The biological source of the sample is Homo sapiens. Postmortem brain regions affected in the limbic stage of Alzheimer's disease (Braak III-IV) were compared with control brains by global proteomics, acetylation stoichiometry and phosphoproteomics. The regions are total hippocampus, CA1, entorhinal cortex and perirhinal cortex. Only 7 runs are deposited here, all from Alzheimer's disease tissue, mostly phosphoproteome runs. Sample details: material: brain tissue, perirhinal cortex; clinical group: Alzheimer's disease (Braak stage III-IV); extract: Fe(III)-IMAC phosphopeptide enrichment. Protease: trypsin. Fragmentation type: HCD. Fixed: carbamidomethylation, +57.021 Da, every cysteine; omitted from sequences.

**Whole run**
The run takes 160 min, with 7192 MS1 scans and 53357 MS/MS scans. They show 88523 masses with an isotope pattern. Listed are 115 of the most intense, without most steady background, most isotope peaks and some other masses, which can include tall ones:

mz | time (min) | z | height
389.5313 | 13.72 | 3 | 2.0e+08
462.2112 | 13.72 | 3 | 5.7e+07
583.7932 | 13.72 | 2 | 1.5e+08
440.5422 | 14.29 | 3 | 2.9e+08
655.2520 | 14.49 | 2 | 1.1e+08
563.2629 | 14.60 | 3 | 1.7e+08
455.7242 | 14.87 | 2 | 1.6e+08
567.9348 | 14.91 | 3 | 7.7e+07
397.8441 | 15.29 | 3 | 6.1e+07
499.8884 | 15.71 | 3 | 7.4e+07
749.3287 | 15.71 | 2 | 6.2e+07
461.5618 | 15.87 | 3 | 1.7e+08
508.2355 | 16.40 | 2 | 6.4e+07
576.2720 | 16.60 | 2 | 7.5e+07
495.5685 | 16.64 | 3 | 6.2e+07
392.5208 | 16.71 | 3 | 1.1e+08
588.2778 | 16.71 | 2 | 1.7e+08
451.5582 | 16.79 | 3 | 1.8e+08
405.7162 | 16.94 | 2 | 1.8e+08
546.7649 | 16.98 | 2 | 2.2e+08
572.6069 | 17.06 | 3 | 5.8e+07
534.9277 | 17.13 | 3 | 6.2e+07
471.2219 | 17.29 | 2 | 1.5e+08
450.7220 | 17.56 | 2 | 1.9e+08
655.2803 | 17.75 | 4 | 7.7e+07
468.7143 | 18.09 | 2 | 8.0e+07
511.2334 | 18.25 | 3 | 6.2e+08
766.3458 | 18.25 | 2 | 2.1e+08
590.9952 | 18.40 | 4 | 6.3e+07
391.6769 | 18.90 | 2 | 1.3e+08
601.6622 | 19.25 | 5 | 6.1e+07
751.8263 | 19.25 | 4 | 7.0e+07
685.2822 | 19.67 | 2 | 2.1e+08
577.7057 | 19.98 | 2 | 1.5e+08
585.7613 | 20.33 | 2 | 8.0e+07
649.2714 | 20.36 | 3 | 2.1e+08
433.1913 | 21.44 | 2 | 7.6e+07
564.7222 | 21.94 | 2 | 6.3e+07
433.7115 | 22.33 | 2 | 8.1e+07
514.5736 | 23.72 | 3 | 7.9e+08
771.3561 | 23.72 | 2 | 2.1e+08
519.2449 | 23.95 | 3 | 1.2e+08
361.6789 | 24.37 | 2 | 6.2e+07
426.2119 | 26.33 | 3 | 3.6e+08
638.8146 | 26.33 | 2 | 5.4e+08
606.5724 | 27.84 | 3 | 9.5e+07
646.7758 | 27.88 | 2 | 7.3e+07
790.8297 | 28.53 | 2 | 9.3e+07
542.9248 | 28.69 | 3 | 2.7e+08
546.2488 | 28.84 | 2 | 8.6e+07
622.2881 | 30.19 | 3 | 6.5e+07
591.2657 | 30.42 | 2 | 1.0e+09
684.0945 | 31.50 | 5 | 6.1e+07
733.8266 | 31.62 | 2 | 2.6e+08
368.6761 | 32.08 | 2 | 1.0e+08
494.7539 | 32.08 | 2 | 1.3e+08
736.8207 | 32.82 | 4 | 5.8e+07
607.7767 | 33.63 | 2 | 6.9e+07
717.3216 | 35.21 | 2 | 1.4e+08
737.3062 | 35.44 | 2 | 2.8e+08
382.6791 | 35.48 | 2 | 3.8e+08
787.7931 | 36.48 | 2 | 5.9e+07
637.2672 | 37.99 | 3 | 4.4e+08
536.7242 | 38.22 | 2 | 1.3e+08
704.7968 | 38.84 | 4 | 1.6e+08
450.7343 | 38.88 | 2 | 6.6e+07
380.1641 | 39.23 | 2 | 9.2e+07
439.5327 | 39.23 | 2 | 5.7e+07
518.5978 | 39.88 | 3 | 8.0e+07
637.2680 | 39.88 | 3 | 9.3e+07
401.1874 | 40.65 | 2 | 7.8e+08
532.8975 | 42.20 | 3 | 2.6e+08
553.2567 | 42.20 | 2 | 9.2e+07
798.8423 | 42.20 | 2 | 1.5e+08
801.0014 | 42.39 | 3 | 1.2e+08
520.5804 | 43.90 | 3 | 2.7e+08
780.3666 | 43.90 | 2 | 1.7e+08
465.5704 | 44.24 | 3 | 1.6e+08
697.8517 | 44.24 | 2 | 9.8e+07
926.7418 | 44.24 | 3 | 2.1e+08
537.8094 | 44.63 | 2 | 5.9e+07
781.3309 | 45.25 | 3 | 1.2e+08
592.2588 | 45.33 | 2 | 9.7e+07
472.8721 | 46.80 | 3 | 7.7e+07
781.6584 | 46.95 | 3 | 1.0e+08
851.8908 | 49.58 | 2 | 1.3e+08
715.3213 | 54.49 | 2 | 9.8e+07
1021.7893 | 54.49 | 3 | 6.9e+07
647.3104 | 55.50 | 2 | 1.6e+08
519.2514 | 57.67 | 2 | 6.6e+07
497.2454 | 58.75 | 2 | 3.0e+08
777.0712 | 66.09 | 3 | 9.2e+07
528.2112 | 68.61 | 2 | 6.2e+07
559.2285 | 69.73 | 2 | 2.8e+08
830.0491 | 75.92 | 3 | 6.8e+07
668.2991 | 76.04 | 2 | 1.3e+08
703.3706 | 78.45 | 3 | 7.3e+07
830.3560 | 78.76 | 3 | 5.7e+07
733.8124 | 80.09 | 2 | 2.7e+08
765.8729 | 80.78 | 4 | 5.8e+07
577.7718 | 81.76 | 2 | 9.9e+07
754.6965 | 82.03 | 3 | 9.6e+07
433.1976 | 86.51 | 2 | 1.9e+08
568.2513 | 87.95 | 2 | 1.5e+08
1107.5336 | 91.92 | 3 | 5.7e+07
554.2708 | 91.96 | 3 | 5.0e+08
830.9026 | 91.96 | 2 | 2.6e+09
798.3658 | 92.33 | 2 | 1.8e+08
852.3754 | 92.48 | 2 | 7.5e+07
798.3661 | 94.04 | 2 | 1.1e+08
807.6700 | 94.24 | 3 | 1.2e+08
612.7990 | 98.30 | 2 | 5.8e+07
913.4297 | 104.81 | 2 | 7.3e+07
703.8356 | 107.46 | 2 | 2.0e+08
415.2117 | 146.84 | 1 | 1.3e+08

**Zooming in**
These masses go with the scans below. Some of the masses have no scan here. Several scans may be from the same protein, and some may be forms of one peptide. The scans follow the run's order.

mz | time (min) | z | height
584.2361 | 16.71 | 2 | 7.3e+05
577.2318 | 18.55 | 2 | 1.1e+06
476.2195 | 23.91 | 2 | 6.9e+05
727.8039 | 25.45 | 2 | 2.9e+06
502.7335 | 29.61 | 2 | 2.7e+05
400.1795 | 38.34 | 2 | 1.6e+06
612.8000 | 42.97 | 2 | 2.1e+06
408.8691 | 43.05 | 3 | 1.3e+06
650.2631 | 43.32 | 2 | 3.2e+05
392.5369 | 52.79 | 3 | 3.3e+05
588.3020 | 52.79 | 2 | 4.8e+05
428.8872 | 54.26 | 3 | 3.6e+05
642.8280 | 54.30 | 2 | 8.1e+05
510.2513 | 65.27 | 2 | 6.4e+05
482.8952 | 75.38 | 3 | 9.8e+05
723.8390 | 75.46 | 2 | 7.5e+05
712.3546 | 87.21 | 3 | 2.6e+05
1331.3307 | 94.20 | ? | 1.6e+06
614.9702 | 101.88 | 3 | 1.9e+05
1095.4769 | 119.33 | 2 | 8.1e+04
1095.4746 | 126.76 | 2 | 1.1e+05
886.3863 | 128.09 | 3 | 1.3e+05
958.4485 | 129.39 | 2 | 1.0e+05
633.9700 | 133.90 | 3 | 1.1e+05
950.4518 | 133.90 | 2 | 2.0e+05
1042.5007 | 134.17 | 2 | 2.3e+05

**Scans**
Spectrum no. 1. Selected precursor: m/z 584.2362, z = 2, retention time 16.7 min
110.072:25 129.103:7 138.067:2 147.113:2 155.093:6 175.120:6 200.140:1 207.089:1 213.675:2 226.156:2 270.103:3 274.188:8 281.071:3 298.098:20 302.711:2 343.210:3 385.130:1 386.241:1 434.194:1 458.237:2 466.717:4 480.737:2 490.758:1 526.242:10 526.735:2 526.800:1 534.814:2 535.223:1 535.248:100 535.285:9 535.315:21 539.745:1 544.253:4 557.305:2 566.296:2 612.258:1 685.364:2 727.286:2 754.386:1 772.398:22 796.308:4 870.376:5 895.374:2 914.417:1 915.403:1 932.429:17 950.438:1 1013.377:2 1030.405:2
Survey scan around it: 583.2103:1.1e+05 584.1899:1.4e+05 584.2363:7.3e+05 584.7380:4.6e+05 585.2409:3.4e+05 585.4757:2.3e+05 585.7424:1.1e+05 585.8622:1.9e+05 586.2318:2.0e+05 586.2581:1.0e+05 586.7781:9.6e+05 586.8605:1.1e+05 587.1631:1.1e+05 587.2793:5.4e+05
Putative IDs:
1. HCSQVDS[+79.9663]VR (very strong)
From: Src substrate cortactin (CTTN, Q14247)
Interpreted peaks: [(535.248, "precursor-H3PO4²⁺"), (110.072, "immonium H"), (772.398, "y7-H3PO4"), (298.098, "b2"), (932.429, "y8-H3PO4"), (274.188, "y2"), (175.120, "y1"), (870.376, "y7"), (796.308, "b7-H3PO4"), (466.717, "y8-H3PO4²⁺"), (343.210, "y3-H3PO4"), (270.103, "a2"), (1030.405, "y8"), (685.364, "y6-H3PO4"), (458.237, "y4-H3PO4"), (895.374, "b8-H3PO4"), (727.286, "b6"), (557.305, "y5-H3PO4"), (1013.377, "y8-NH3"), (612.258, "b5"), (385.130, "b3")]

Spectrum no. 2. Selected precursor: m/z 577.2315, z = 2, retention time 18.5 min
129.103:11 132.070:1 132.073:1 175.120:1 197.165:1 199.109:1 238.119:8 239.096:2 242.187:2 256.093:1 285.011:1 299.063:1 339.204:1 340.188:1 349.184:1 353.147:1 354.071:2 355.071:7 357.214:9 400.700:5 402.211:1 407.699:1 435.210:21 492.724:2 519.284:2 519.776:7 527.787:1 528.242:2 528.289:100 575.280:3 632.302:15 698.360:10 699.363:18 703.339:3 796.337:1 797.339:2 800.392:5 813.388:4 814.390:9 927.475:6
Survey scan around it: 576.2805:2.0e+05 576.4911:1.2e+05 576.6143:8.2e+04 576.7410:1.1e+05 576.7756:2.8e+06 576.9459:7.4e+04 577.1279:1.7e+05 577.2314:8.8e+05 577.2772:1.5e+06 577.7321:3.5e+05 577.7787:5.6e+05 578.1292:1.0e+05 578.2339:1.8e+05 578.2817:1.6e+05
Putative IDs:
1. ADS[+79.9663]PAGPESSR (very strong)
From: Centrosomal protein of 170 kDa protein B (CEP170B, Q9Y4F5)
Interpreted peaks: [(435.210, "y9-H3PO4²⁺"), (632.302, "y6"), (400.700, "y8²⁺"), (800.392, "y8"), (575.280, "y5"), (703.339, "y7"), (528.242, "precursor-H3PO4²⁺"), (492.724, "y10-H3PO4²⁺"), (354.071, "b3"), (256.093, "b3-H3PO4"), (349.184, "y3"), (353.147, "b4-H3PO4"), (175.120, "y1")]

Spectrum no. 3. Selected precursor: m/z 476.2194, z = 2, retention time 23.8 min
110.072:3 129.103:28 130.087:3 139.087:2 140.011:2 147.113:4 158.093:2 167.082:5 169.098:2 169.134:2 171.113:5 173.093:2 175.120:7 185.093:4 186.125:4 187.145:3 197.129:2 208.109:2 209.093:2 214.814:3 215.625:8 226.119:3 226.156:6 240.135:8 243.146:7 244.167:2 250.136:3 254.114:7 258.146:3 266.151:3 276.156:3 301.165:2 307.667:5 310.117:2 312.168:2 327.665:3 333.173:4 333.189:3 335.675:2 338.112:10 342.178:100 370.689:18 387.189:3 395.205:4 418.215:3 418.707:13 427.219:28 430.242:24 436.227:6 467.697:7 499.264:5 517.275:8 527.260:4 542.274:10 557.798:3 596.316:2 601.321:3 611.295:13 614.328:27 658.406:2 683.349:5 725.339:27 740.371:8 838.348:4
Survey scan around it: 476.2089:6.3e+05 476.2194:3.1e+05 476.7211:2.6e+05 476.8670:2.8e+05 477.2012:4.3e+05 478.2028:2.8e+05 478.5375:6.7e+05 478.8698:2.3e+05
Putative IDs:
1. LGS[+79.9663]PSPASR (very strong)
From: Centrosomal protein of 170 kDa protein B (CEP170B, Q9Y4F5)
Interpreted peaks: [(342.178, "y7-H3PO4²⁺"), (614.328, "y6"), (430.242, "y4"), (370.689, "y8-H3PO4²⁺"), (338.112, "b3"), (240.135, "b3-H3PO4"), (517.275, "y5"), (215.625, "y4²⁺"), (740.371, "y8-H3PO4"), (175.120, "y1"), (307.667, "y6²⁺"), (171.113, "b2"), (167.082, "int PS-H2O"), (683.349, "y7-H3PO4"), (499.264, "y5-H2O"), (185.093, "int PS"), (838.348, "y8"), (250.136, "y5-H2O²⁺"), (333.189, "y3"), (158.093, "y1-NH3"), (596.316, "y6-H2O"), (310.117, "a3"), (169.098, "int PA")]

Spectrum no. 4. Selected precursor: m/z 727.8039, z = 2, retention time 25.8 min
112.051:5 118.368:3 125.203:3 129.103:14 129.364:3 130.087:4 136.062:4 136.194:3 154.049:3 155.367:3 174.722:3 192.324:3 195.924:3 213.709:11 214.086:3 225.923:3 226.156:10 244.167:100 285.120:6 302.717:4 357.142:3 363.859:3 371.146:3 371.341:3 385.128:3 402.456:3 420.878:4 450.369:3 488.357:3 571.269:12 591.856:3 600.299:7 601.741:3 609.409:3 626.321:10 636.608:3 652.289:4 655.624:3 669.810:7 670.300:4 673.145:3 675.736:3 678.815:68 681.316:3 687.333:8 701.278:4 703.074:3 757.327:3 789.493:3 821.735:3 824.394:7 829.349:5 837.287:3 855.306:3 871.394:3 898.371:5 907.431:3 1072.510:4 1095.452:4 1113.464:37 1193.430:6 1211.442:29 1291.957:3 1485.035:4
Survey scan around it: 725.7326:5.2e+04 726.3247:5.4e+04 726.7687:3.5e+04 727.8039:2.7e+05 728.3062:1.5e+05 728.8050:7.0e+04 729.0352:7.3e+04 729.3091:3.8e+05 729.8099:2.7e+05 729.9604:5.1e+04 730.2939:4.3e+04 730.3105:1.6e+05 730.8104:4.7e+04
Putative IDs:
1. SQS[+79.9663]FTHSPSGDPK (strong)
2. S[+79.9663]QSFTHSPSGDPK (very weak)
The peaks do not settle the modification site.
From: Centrosomal protein of 170 kDa protein B (CEP170B, Q9Y4F5)
Interpreted peaks (top candidate): [(244.167, "y2"), (678.815, "precursor-H3PO4²⁺"), (1113.464, "b11-H3PO4"), (1211.442, "b11"), (129.103, "y1-H2O"), (571.269, "y11-H3PO4²⁺"), (226.156, "y2-H2O"), (687.333, "y7"), (824.394, "y8"), (600.299, "y6"), (1193.430, "b11-H2O"), (285.120, "b3-H3PO4"), (1072.510, "y10"), (130.087, "y1-NH3"), (670.300, "b6-H3PO4"), (907.431, "y9-H2O"), (855.306, "b7"), (757.327, "b7-H3PO4"), (357.142, "int PSGD")]

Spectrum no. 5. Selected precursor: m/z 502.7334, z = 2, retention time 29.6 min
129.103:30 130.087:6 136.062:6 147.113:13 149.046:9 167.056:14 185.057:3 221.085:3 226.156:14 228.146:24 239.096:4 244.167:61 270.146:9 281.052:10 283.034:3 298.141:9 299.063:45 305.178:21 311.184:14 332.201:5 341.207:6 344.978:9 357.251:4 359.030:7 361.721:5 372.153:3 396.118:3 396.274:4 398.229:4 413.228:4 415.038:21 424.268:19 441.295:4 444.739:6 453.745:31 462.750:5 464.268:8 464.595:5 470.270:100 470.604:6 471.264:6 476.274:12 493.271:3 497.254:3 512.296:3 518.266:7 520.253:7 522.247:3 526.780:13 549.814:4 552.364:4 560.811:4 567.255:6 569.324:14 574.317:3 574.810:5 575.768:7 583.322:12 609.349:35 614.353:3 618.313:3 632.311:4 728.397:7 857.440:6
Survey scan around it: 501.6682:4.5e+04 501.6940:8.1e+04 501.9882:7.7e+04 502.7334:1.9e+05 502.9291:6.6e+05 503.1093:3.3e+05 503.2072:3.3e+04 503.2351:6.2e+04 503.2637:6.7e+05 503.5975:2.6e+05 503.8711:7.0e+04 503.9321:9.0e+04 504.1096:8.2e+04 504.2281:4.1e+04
Putative IDs:
1. S[+79.9663]DLPVHTR (very strong)
From: Centrosomal protein of 170 kDa protein B (CEP170B, Q9Y4F5)
Interpreted peaks: [(609.349, "y5"), (453.745, "precursor-H3PO4²⁺"), (305.178, "y5²⁺"), (298.141, "b3-H3PO4"), (361.721, "y6²⁺"), (413.228, "y3"), (396.118, "b3"), (283.034, "b2"), (512.296, "y4"), (185.057, "b2-H3PO4")]

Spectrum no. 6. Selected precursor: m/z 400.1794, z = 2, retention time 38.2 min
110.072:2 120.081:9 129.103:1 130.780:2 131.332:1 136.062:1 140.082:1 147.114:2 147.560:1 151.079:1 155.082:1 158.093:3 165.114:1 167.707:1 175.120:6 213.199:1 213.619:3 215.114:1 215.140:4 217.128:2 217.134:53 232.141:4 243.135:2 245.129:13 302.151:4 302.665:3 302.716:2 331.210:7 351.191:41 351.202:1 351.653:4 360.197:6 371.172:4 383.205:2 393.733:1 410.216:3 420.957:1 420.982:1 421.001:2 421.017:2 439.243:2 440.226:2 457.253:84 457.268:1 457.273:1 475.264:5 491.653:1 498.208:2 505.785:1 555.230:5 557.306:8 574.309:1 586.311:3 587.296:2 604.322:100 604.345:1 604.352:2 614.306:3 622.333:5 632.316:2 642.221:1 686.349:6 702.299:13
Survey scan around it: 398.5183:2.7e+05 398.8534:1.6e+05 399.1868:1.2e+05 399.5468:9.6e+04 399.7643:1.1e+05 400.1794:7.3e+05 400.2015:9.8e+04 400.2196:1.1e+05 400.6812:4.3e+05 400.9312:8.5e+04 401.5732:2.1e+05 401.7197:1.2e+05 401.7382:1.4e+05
Putative IDs:
1. PFGS[+79.9663]VGR (very strong)
From: Centrosomal protein of 170 kDa protein B (CEP170B, Q9Y4F5)
Interpreted peaks: [(604.322, "y6-H3PO4"), (457.253, "y5-H3PO4"), (217.134, "a2"), (351.191, "precursor-H3PO4²⁺"), (702.299, "y6"), (245.129, "b2"), (120.081, "immonium F"), (331.210, "y3"), (175.120, "y1"), (555.230, "y5"), (232.141, "y2"), (351.653, "y6²⁺"), (371.172, "b4-H3PO4"), (302.151, "b3"), (158.093, "y1-NH3"), (302.665, "y6-H3PO4²⁺"), (498.208, "y4"), (215.114, "y2-NH3")]

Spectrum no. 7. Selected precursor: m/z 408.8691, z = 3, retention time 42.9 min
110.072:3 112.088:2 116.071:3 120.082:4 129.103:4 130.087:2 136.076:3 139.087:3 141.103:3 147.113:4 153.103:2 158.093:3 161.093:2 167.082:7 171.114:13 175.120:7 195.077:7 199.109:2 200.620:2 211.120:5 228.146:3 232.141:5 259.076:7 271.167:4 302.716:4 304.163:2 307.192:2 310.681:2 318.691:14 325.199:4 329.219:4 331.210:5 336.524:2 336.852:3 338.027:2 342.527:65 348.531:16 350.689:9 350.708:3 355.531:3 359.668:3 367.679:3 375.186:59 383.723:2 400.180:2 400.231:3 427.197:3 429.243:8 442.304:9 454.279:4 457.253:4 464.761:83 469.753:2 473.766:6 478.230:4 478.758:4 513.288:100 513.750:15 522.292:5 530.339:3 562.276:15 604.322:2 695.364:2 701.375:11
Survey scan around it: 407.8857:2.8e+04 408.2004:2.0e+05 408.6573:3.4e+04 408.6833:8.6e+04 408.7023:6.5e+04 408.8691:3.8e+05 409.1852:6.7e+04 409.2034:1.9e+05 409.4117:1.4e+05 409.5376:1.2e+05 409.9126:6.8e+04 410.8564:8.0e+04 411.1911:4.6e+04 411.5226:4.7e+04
Relative to scan 6, this peptide measures about 425.24 Da heavier. Recurring here: that scan's y1, y2 and y3.
Putative IDs:
1. TPARPFGS[+79.9663]VGR (very strong)
From: Centrosomal protein of 170 kDa protein B (CEP170B, Q9Y4F5)
Interpreted peaks: [(513.288, "y10-H3PO4²⁺"), (464.761, "y9-H3PO4²⁺"), (375.186, "y10³⁺"), (513.750, "y9²⁺"), (562.276, "y10²⁺"), (171.114, "a2"), (701.375, "y7-H3PO4"), (429.243, "y8-H3PO4²⁺"), (175.120, "y1"), (331.210, "y3"), (232.141, "y2"), (325.199, "int PAR"), (457.253, "y5-H3PO4"), (120.082, "immonium F"), (478.230, "y8²⁺"), (228.146, "int AR"), (400.231, "y4-H3PO4"), (158.093, "y1-NH3"), (200.620, "y4-H3PO4²⁺"), (400.180, "y7²⁺"), (604.322, "y6-H3PO4"), (112.088, "immonium R-NH3"), (199.109, "b2")]

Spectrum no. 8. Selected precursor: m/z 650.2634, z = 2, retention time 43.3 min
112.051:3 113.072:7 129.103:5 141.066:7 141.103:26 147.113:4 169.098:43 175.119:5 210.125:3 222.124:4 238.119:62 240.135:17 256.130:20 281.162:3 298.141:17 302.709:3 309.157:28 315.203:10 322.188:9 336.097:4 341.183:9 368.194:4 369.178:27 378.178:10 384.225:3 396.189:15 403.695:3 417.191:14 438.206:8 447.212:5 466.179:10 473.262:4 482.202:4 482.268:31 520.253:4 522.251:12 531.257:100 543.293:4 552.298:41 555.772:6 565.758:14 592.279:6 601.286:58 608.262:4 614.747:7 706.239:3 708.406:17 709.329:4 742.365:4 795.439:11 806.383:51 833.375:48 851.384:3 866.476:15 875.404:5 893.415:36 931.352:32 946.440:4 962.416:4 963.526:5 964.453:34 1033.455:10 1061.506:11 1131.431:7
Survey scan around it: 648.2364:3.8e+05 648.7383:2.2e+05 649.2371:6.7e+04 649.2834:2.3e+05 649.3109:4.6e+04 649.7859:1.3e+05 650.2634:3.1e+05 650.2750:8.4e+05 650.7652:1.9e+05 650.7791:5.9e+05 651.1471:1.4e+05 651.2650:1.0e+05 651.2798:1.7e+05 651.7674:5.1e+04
Putative IDs:
1. APAEPQGCS[+79.9663]FR (very strong)
From: Centrosomal protein of 170 kDa protein B (CEP170B, Q9Y4F5)
Interpreted peaks: [(833.375, "y7-H3PO4"), (169.098, "b2"), (931.352, "y7"), (369.178, "b4"), (141.103, "a2"), (298.141, "int PAE"), (240.135, "b3"), (417.191, "y7-H3PO4²⁺"), (565.758, "y10-H3PO4²⁺"), (1033.455, "y9-H3PO4"), (466.179, "y7²⁺"), (341.183, "a4"), (322.188, "y2"), (614.747, "y10²⁺"), (1131.431, "y9"), (175.119, "y1"), (962.416, "y8-H3PO4"), (222.124, "b3-H2O"), (608.262, "y5-H3PO4"), (706.239, "y5")]

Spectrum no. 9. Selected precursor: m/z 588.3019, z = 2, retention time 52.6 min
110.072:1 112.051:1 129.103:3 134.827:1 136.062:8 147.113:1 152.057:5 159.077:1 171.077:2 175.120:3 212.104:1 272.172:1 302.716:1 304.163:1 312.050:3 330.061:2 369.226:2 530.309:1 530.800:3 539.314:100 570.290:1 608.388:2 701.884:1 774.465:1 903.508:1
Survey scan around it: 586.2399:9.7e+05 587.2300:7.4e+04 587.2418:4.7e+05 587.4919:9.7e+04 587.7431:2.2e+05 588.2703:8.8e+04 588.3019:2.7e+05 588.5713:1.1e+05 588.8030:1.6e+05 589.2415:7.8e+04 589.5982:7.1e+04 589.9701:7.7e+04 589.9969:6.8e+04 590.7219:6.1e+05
Putative IDs:
1. RLPQLPS[+79.9663]ER (strong)
From: Centrosomal protein of 170 kDa protein B (CEP170B, Q9Y4F5)
Interpreted peaks: [(539.314, "precursor-H3PO4²⁺"), (175.120, "y1"), (608.388, "b5"), (903.508, "b8-H3PO4"), (304.163, "y2"), (774.465, "b7-H3PO4")]

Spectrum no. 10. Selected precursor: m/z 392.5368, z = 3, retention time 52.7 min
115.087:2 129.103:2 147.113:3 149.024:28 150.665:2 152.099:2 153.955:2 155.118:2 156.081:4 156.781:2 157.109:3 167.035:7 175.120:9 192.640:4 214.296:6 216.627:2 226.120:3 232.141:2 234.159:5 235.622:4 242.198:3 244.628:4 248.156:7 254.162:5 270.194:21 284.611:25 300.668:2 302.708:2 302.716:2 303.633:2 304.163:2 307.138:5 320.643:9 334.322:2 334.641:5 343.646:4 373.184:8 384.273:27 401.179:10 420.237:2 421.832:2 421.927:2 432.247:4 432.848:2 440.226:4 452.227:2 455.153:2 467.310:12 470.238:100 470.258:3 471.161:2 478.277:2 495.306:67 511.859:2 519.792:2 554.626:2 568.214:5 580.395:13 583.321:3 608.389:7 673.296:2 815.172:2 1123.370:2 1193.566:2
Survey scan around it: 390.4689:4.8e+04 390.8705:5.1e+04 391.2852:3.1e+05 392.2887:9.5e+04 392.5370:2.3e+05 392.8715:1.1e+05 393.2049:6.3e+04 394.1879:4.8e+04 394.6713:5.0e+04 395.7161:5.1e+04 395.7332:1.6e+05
Same neutral mass as scan 9, in a different charge state and at about the same time. Recurring here: scan 9's b5, y1 and y2.
Putative IDs:
1. RLPQLPS[+79.9663]ER (very strong)
From: Centrosomal protein of 170 kDa protein B (CEP170B, Q9Y4F5)
Interpreted peaks: [(470.238, "y4-H3PO4"), (495.306, "b4"), (284.611, "y4²⁺"), (270.194, "b2"), (580.395, "a5"), (467.310, "a4"), (175.120, "y1"), (373.184, "y3-H3PO4"), (248.156, "b4²⁺"), (608.389, "b5"), (568.214, "y4"), (235.622, "y4-H3PO4²⁺"), (583.321, "y5-H3PO4"), (157.109, "y1-H2O"), (242.198, "a2"), (226.120, "int PQ"), (304.163, "y2"), (478.277, "b4-NH3"), (471.161, "y3")]

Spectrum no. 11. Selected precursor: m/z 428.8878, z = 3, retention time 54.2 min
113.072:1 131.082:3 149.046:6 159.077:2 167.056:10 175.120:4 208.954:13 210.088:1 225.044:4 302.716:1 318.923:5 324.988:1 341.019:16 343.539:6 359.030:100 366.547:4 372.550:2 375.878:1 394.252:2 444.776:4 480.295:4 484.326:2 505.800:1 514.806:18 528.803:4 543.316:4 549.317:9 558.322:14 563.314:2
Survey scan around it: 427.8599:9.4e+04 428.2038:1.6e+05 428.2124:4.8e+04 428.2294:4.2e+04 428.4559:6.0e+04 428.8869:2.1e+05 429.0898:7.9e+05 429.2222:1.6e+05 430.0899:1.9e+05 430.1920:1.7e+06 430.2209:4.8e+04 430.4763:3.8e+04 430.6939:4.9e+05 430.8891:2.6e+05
Putative IDs:
1. ASS[+79.9663]ATFRPVIR (very strong)
From: Centrosomal protein of 170 kDa protein B (CEP170B, Q9Y4F5)
Interpreted peaks: [(514.806, "y9-H3PO4²⁺"), (558.322, "y10-H3PO4²⁺"), (444.776, "y7²⁺"), (480.295, "y8²⁺"), (175.120, "y1"), (131.082, "a2"), (484.326, "y4"), (159.077, "b2"), (394.252, "y6²⁺")]

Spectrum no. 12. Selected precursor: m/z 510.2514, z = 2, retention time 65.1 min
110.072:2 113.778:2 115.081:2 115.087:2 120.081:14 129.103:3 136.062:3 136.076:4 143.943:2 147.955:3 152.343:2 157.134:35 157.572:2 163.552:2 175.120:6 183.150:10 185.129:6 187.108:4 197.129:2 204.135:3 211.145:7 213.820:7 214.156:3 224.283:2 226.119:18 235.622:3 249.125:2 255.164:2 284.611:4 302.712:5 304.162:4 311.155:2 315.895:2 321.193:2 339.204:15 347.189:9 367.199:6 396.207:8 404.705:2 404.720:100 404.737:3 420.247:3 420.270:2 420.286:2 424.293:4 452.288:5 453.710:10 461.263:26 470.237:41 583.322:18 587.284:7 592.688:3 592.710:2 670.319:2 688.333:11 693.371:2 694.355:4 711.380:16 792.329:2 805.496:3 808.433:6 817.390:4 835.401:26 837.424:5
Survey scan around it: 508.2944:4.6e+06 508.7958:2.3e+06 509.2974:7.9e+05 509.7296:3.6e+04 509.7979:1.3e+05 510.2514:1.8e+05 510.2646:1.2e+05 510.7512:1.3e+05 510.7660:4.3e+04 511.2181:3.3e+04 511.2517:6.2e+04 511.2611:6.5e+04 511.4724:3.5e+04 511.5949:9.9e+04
Against scan 10, the neutral mass is about 156.10 Da lighter. Shared peaks include that scan's y1, y2 and y4²⁺. Moved by the same mass: that scan's b4 to 339.204 (b3 here), b5 to 452.288 (b4 here).
Putative IDs:
1. LPQLPS[+79.9663]ER (very strong)
From: Centrosomal protein of 170 kDa protein B (CEP170B, Q9Y4F5)
Interpreted peaks: [(404.720, "y7-H3PO4²⁺"), (470.237, "y4-H3PO4"), (461.263, "precursor-H3PO4²⁺"), (583.322, "y5-H3PO4"), (226.119, "int PQ"), (711.380, "y6-H3PO4"), (339.204, "b3"), (183.150, "a2"), (453.710, "y7²⁺"), (211.145, "b2"), (808.433, "y7-H3PO4"), (175.120, "y1"), (452.288, "b4"), (284.611, "y4²⁺"), (424.293, "a4"), (304.162, "y2"), (235.622, "y4-H3PO4²⁺"), (321.193, "b3-H2O"), (792.329, "y6-NH3")]
Looks chimeric with: AIFTGYYGK (2+, m/z 510.27): b2 185.129, y2 204.135, y3 367.199, y5 587.284, y6 688.333, y7 835.401

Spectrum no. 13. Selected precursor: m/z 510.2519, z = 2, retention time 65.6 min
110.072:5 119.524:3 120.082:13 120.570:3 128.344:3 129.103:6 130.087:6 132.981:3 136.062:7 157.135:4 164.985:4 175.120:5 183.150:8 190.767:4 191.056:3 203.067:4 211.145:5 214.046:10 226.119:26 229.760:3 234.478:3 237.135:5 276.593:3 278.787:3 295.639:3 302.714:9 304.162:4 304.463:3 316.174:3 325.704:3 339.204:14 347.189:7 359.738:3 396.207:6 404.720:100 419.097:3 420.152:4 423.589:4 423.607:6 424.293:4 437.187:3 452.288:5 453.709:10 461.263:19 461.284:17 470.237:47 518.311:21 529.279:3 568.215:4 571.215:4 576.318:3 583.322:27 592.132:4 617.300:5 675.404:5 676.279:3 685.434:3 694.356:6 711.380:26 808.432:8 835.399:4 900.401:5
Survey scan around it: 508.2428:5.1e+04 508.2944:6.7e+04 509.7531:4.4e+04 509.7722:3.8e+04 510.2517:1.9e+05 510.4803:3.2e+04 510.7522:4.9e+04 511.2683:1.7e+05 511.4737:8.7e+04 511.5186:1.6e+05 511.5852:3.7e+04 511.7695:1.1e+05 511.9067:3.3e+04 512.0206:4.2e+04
The same precursor as scan 12. Recurring here: scan 12's b2, b3, b4, y1, y2 and y7²⁺.
Putative IDs:
1. LPQLPS[+79.9663]ER (very strong)
From: Centrosomal protein of 170 kDa protein B (CEP170B, Q9Y4F5)
Interpreted peaks: [(404.720, "y7-H3PO4²⁺"), (470.237, "y4-H3PO4"), (583.322, "y5-H3PO4"), (711.380, "y6-H3PO4"), (226.119, "int PQ"), (461.263, "precursor-H3PO4²⁺"), (339.204, "b3"), (453.709, "y7²⁺"), (183.150, "a2"), (808.432, "y7-H3PO4"), (452.288, "b4"), (175.120, "y1"), (211.145, "b2"), (568.215, "y4"), (304.162, "y2"), (424.293, "a4")]

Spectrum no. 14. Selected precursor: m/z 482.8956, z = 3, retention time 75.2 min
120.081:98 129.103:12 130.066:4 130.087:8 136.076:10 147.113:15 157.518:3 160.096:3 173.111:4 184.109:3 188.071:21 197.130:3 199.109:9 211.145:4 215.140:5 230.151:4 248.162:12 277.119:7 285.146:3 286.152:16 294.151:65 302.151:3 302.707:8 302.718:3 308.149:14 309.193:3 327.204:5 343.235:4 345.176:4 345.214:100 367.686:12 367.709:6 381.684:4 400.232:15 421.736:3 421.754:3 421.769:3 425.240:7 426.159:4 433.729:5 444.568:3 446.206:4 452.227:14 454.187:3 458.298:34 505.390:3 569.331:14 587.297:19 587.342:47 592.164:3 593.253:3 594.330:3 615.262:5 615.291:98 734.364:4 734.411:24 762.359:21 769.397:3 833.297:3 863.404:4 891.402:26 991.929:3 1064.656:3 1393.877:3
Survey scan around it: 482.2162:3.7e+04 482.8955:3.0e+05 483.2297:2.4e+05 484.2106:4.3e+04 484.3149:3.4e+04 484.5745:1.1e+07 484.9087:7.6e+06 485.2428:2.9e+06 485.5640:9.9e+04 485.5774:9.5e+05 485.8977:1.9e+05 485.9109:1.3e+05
Putative IDs:
1. REPS[+79.9663]YFEIPTK (very strong)
From: Centrosomal protein of 170 kDa protein B (CEP170B, Q9Y4F5) (or a close relative)
Interpreted peaks: [(345.214, "y3"), (120.081, "immonium F"), (615.291, "b5-H3PO4"), (587.342, "y5"), (458.298, "y4"), (891.402, "b7-H3PO4"), (734.411, "y6"), (762.359, "b6-H3PO4"), (286.152, "b2"), (147.113, "y1"), (308.149, "b5-H3PO4²⁺"), (569.331, "y5-H2O"), (452.227, "b4-H3PO4"), (248.162, "y2"), (129.103, "y1-H2O"), (136.076, "immonium Y"), (199.109, "int PT"), (130.087, "y1-NH3"), (277.119, "int FE"), (367.709, "y6²⁺"), (327.204, "y3-H2O"), (230.151, "y2-H2O"), (381.684, "b6-H3PO4²⁺"), (211.145, "int IP"), (446.206, "b7-H3PO4²⁺"), (173.111, "y3²⁺")]

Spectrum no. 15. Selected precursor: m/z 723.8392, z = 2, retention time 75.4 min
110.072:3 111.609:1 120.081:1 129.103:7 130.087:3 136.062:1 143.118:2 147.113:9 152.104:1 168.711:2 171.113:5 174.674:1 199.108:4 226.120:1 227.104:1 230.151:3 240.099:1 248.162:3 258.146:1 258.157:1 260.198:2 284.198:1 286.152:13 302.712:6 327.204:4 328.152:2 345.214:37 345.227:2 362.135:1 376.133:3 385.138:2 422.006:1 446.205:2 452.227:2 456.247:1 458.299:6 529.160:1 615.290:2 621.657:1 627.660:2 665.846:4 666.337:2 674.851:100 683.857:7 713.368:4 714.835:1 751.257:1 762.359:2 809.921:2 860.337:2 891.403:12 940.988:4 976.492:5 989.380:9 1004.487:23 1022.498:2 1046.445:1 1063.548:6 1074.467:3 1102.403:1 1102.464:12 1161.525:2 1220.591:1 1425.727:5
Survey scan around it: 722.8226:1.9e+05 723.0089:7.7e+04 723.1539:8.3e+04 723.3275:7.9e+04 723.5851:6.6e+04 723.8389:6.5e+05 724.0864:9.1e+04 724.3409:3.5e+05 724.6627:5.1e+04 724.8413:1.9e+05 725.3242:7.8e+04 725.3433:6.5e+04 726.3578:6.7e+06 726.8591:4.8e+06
The same neutral mass as scan 14, at another charge and at about the same time. Shared peaks include that scan's b2, y1, y2, y3 and y4.
Putative IDs:
1. REPS[+79.9663]YFEIPTK (very strong)
From: Centrosomal protein of 170 kDa protein B (CEP170B, Q9Y4F5) (or a close relative)
Interpreted peaks: [(674.851, "precursor-H3PO4²⁺"), (345.214, "y3"), (1004.487, "b8-H3PO4"), (286.152, "b2"), (891.403, "b7-H3PO4"), (1102.464, "b8"), (989.380, "b7"), (147.113, "y1"), (129.103, "y1-H2O"), (1063.548, "y9-H3PO4"), (458.299, "y4"), (171.113, "int PT-CO"), (199.108, "int PT"), (327.204, "y3-H2O"), (248.162, "y2"), (1074.467, "a8"), (130.087, "y1-NH3"), (230.151, "y2-H2O"), (452.227, "b4-H3PO4"), (1161.525, "y9"), (860.337, "b6"), (446.205, "b7-H3PO4²⁺"), (762.359, "b6-H3PO4"), (615.290, "b5-H3PO4"), (120.081, "immonium F"), (714.835, "precursor-H2O²⁺"), (258.157, "a2"), (227.104, "int EP")]

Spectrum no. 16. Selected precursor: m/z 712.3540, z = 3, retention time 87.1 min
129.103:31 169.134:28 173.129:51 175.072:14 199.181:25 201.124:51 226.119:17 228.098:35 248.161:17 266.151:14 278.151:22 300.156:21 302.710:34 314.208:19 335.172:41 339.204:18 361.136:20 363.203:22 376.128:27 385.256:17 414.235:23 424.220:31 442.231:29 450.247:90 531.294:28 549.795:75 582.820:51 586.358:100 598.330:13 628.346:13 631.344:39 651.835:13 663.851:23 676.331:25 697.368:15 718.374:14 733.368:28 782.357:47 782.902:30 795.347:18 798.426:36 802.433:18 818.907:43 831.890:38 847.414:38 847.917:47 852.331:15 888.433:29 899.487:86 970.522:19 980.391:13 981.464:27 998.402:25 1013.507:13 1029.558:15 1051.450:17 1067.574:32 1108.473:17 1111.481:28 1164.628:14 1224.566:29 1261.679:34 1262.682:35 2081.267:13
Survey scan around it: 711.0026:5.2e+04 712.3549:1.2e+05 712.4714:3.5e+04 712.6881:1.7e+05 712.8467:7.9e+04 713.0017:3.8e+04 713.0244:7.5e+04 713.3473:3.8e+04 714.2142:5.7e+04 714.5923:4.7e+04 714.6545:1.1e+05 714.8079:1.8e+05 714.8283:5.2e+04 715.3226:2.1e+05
Putative IDs:
1. GTSPVGPPT[+79.9663]PPPAPTDPQLTK (very strong)
From: Centrosomal protein of 170 kDa protein B (CEP170B, Q9Y4F5)
Interpreted peaks: [(586.358, "y5"), (450.247, "y8²⁺"), (899.487, "y8"), (582.820, "y11²⁺"), (847.917, "y16²⁺ isotope"), (818.907, "y15²⁺"), (631.344, "y12²⁺"), (847.414, "y16²⁺"), (798.426, "y16-H3PO4²⁺"), (228.098, "b3-H2O"), (1262.682, "y12 isotope"), (1261.679, "y12"), (1067.574, "y10"), (424.220, "b5-H2O"), (129.103, "y1-H2O"), (888.433, "y17-NH3²⁺"), (442.231, "b5"), (376.128, "int PPT[+79.9663]"), (414.235, "a5"), (363.203, "int PPPA"), (970.522, "y9"), (339.204, "int PQL"), (802.433, "y7"), (248.161, "y2"), (1164.628, "y11"), (266.151, "int PPA")]

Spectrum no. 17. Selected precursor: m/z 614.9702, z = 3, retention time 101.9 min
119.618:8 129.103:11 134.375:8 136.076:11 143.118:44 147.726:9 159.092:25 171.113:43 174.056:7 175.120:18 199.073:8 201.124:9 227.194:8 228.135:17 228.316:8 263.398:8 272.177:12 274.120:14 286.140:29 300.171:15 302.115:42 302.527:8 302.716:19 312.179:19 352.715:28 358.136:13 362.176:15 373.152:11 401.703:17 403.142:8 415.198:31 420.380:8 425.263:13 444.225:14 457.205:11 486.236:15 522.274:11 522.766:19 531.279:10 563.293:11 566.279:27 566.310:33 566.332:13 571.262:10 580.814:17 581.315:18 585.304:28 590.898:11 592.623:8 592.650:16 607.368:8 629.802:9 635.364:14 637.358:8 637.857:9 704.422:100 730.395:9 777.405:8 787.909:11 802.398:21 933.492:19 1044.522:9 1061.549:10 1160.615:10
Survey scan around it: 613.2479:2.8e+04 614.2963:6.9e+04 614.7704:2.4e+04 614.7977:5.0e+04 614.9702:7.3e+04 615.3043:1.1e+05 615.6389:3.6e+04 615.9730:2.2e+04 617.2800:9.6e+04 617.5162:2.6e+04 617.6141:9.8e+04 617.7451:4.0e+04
Putative IDs:
1. VADWLVQNDPS[+79.9663]LLHR (very strong)
From: Centrosomal protein of 170 kDa protein B (CEP170B, Q9Y4F5)
Interpreted peaks: [(704.422, "y6-H3PO4"), (143.118, "a2"), (171.113, "b2"), (302.115, "int DW"), (415.198, "int DWL"), (286.140, "b3"), (585.304, "b5"), (352.715, "y6-H3PO4²⁺"), (159.092, "immonium W"), (802.398, "y6"), (933.492, "y8-H3PO4"), (312.179, "y2"), (581.315, "y10-H3PO4²⁺ isotope"), (175.120, "y1"), (580.814, "y10-H3PO4²⁺"), (228.135, "int VQ"), (401.703, "y6²⁺"), (486.236, "int ADWL"), (300.171, "int WL"), (274.120, "int DW-CO"), (358.136, "int QND"), (425.263, "y3"), (272.177, "int WL-CO"), (373.152, "int ADW"), (787.909, "y13-H3PO4²⁺"), (457.205, "int VQND"), (571.262, "y9-H2O²⁺"), (1160.615, "y10-H3PO4"), (531.279, "y9-H3PO4²⁺"), (1061.549, "y9-H3PO4"), (637.857, "y11-H3PO4²⁺ isotope"), (629.802, "y10²⁺"), (730.395, "y12-H3PO4²⁺"), (637.358, "y11-H3PO4²⁺"), (607.368, "y5-H3PO4")]

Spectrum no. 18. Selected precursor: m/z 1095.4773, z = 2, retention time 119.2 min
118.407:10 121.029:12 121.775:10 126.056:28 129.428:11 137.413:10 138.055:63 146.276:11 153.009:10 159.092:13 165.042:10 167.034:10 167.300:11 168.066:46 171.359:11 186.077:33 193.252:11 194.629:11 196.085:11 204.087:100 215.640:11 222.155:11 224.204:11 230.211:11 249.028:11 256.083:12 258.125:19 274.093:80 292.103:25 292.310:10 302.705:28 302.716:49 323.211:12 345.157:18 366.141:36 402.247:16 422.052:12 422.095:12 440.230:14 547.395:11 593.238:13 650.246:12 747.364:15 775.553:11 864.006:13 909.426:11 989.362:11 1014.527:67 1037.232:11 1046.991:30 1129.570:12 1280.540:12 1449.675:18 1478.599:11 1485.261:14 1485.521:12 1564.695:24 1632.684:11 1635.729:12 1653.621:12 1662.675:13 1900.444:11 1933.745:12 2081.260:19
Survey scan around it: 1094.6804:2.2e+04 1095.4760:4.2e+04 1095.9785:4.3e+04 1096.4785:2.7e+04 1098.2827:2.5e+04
Putative IDs:
1. WASLADS[+79.9663]YSDPGLTEDGLGR (weak)
2. WASLADSYS[+79.9663]DPGLTEDGLGR (weak)
The peaks do not settle the modification site.
From: Centrosomal protein of 170 kDa protein B (CEP170B, Q9Y4F5)
Interpreted peaks (top candidate): [(1014.527, "y10"), (258.125, "b2"), (345.157, "b3"), (402.247, "y4"), (747.364, "y7"), (440.230, "b4-H2O"), (159.092, "immonium W")]

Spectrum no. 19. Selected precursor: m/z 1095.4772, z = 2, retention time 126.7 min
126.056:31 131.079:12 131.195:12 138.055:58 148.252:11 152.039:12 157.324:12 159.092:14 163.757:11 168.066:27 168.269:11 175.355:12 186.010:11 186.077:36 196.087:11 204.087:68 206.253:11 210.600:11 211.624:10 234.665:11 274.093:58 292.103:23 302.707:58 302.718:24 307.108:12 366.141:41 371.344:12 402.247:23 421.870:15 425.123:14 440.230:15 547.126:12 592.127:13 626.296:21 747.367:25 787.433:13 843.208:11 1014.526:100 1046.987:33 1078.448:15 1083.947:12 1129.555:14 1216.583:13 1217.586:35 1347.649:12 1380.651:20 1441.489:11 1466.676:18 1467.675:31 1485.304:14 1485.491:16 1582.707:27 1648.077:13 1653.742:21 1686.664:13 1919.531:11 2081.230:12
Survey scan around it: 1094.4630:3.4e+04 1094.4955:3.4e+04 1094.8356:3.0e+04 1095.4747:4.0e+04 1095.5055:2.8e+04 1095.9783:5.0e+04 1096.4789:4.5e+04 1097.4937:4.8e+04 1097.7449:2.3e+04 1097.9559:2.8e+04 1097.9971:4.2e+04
Putative IDs:
1. WAS[+79.9663]LADSYSDPGLTEDGLGR (strong)
From: Centrosomal protein of 170 kDa protein B (CEP170B, Q9Y4F5)
Interpreted peaks: [(1014.526, "y10"), (1467.675, "y14 isotope"), (747.367, "y7"), (402.247, "y4"), (626.296, "b6-H3PO4"), (1466.676, "y14"), (1078.448, "b10-H3PO4"), (440.230, "b4-H3PO4"), (159.092, "immonium W"), (1129.555, "y11"), (425.123, "b3"), (1216.583, "y12")]

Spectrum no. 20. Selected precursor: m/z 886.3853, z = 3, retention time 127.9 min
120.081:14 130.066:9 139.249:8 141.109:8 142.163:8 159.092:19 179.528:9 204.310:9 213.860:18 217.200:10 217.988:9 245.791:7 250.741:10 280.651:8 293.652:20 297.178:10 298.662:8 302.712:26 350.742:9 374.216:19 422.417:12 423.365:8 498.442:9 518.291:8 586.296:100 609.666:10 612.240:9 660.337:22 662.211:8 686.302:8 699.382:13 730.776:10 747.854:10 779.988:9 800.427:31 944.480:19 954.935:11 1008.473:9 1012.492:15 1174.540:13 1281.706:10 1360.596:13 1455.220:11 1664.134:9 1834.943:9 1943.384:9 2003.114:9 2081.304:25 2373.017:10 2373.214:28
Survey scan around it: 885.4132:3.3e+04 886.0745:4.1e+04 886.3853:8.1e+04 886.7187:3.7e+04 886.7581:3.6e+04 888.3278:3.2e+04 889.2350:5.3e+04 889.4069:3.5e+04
Putative IDs:
1. TPLYGQPS[+79.9663]WWGEDDGSTLPDAQR via the M+1 peak (moderate)
2. T[+79.9663]PLYGQPSWWGEDDGSTLPDAQR via the M+1 peak (very weak)
The peaks do not settle the modification site.
From: Centrosomal protein of 170 kDa protein B (CEP170B, Q9Y4F5)
Interpreted peaks (top candidate): [(586.296, "y5"), (800.427, "y7"), (660.337, "b6"), (293.652, "y5²⁺"), (374.216, "y3"), (159.092, "immonium W"), (944.480, "y9"), (1012.492, "b9-H3PO4"), (699.382, "y6"), (1174.540, "y11"), (1360.596, "y13")]

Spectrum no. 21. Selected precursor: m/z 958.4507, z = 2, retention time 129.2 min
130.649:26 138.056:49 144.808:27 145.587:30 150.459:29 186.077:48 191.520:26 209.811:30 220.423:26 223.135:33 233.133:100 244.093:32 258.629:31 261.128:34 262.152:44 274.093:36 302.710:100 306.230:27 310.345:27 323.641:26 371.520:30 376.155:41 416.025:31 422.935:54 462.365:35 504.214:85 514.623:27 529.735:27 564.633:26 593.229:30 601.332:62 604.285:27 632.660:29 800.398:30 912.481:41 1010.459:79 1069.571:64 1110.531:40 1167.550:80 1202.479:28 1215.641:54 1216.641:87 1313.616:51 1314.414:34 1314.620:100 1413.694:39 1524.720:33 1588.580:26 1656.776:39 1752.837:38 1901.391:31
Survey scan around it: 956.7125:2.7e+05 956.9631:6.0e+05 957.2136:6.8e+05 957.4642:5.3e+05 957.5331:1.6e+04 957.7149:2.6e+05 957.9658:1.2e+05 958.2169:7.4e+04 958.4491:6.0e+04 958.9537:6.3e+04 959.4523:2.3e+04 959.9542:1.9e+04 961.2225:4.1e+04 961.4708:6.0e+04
Putative IDs:
1. M[+15.9949]IDQVFGVLES[+79.9663]PELSR (very strong)
From: Centrosomal protein of 170 kDa protein B (CEP170B, Q9Y4F5)
Interpreted peaks: [(233.133, "a2"), (504.214, "b4"), (1010.459, "y8"), (601.332, "y5"), (1215.641, "y11-H3PO4"), (1313.616, "y11"), (262.152, "y2"), (912.481, "y8-H3PO4"), (376.155, "b3"), (261.128, "b2")]

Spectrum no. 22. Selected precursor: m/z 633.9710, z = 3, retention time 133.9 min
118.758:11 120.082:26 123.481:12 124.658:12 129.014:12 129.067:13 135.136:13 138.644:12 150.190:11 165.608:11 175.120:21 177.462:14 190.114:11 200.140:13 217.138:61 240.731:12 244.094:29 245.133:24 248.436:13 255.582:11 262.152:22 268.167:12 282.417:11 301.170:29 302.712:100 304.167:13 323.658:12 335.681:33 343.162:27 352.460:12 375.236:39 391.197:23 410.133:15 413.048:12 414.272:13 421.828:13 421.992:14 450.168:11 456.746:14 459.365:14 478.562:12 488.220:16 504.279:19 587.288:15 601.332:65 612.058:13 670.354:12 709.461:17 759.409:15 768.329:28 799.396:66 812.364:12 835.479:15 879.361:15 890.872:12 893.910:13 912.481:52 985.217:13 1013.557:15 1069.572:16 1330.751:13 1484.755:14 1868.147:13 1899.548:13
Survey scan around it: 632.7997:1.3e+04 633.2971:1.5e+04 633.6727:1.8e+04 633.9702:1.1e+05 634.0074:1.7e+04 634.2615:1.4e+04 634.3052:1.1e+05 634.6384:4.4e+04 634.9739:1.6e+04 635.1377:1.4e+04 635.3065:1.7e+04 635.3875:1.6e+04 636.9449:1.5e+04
Compared with scan 21, the neutral mass is about 16.00 Da lighter. Recurring here: scan 21's y2 and y5. Shifted by that mass: that scan's b2 to 245.133, b4 to 488.220.
Putative IDs:
1. MIDQVFGVLES[+79.9663]PELSR (very strong)
From: Centrosomal protein of 170 kDa protein B (CEP170B, Q9Y4F5)
Interpreted peaks: [(799.396, "y7-H3PO4"), (601.332, "y5"), (217.138, "a2"), (912.481, "y8-H3PO4"), (375.236, "y3"), (335.681, "y6-H3PO4²⁺"), (244.094, "int DQ"), (301.170, "y5²⁺"), (768.329, "y6"), (343.162, "int DQV"), (120.082, "immonium F"), (245.133, "b2"), (262.152, "y2"), (175.120, "y1"), (504.279, "y4"), (488.220, "b4"), (587.288, "b5"), (410.133, "int LES[+79.9663]"), (879.361, "y7-H2O"), (456.746, "y8-H3PO4²⁺"), (304.167, "int VFG"), (670.354, "y6-H3PO4")]

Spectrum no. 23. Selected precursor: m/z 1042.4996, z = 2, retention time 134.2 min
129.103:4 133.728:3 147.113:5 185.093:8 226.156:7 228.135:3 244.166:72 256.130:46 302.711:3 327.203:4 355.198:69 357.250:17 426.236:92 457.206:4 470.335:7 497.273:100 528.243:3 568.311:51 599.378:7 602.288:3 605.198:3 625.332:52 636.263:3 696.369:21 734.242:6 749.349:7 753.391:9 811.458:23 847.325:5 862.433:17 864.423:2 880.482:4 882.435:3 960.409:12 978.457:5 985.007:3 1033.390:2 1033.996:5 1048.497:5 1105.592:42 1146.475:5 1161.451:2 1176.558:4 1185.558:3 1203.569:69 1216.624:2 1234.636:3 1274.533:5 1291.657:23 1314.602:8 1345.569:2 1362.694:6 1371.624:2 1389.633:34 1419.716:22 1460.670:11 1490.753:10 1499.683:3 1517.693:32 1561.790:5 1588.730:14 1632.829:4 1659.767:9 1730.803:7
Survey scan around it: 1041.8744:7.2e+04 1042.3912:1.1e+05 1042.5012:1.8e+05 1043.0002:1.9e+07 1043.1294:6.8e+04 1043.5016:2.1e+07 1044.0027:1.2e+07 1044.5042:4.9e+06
Putative IDs:
1. LQANLT[+79.9663]FDPAALLPGAS[+79.9663]PK (strong)
From: CapZ-interacting protein (RCSD1, Q6JBY9)
Interpreted peaks: [(244.166, "y2"), (862.433, "y8"), (749.349, "y7"), (147.113, "y1"), (1033.996, "precursor-NH3²⁺"), (636.263, "y6")]

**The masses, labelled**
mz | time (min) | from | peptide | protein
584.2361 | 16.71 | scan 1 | HCSQVDS[+79.9663]VR | CTTN
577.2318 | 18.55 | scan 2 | ADS[+79.9663]PAGPESSR | CEP170B
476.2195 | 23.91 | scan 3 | LGS[+79.9663]PSPASR | CEP170B
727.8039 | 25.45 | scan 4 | SQS[+79.9663]FTHSPSGDPK (site uncertain) | CEP170B
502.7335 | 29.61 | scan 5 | S[+79.9663]DLPVHTR | CEP170B
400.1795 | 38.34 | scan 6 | PFGS[+79.9663]VGR | CEP170B
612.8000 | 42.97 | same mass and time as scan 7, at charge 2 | TPARPFGS[+79.9663]VGR | CEP170B
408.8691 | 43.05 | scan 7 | TPARPFGS[+79.9663]VGR | CEP170B
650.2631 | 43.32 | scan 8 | APAEPQGCS[+79.9663]FR | CEP170B
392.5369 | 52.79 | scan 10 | RLPQLPS[+79.9663]ER | CEP170B
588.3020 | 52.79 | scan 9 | RLPQLPS[+79.9663]ER | CEP170B
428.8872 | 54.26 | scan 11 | ASS[+79.9663]ATFRPVIR | CEP170B
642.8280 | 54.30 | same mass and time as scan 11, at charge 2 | ASS[+79.9663]ATFRPVIR | CEP170B
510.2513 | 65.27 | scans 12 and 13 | LPQLPS[+79.9663]ER | CEP170B
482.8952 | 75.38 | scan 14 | REPS[+79.9663]YFEIPTK | CEP170B (or a close relative)
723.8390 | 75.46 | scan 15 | REPS[+79.9663]YFEIPTK | CEP170B (or a close relative)
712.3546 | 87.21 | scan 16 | GTSPVGPPT[+79.9663]PPPAPTDPQLTK | CEP170B
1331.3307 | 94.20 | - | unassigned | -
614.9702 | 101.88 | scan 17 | VADWLVQNDPS[+79.9663]LLHR | CEP170B
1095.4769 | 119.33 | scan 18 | WASLADS[+79.9663]YSDPGLTEDGLGR (site uncertain) | CEP170B
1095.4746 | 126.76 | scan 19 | WAS[+79.9663]LADSYSDPGLTEDGLGR | CEP170B
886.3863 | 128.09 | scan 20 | TPLYGQPS[+79.9663]WWGEDDGSTLPDAQR via the M+1 peak (site uncertain) | CEP170B
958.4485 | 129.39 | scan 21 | M[+15.9949]IDQVFGVLES[+79.9663]PELSR | CEP170B
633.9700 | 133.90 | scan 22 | MIDQVFGVLES[+79.9663]PELSR | CEP170B
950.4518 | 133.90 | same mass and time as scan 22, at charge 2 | MIDQVFGVLES[+79.9663]PELSR | CEP170B
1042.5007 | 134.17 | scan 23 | LQANLT[+79.9663]FDPAALLPGAS[+79.9663]PK | RCSD1

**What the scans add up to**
- Scans 2, 3, 4, 5, 6, 7, 8, 9, 10, 11, 12, 13, 14, 15, 16, 17, 18, 19, 20, 21 and 22: 16 peptides of Centrosomal protein of 170 kDa protein B (CEP170B, Q9Y4F5). These scans cover residues 164-186, 210-231, 314-328, 340-347, 419-431, 476-495, 534-554, 587-613, 665-684 and 700-719 of its 1589 residues. 1 of the peptides could also come from a close relative.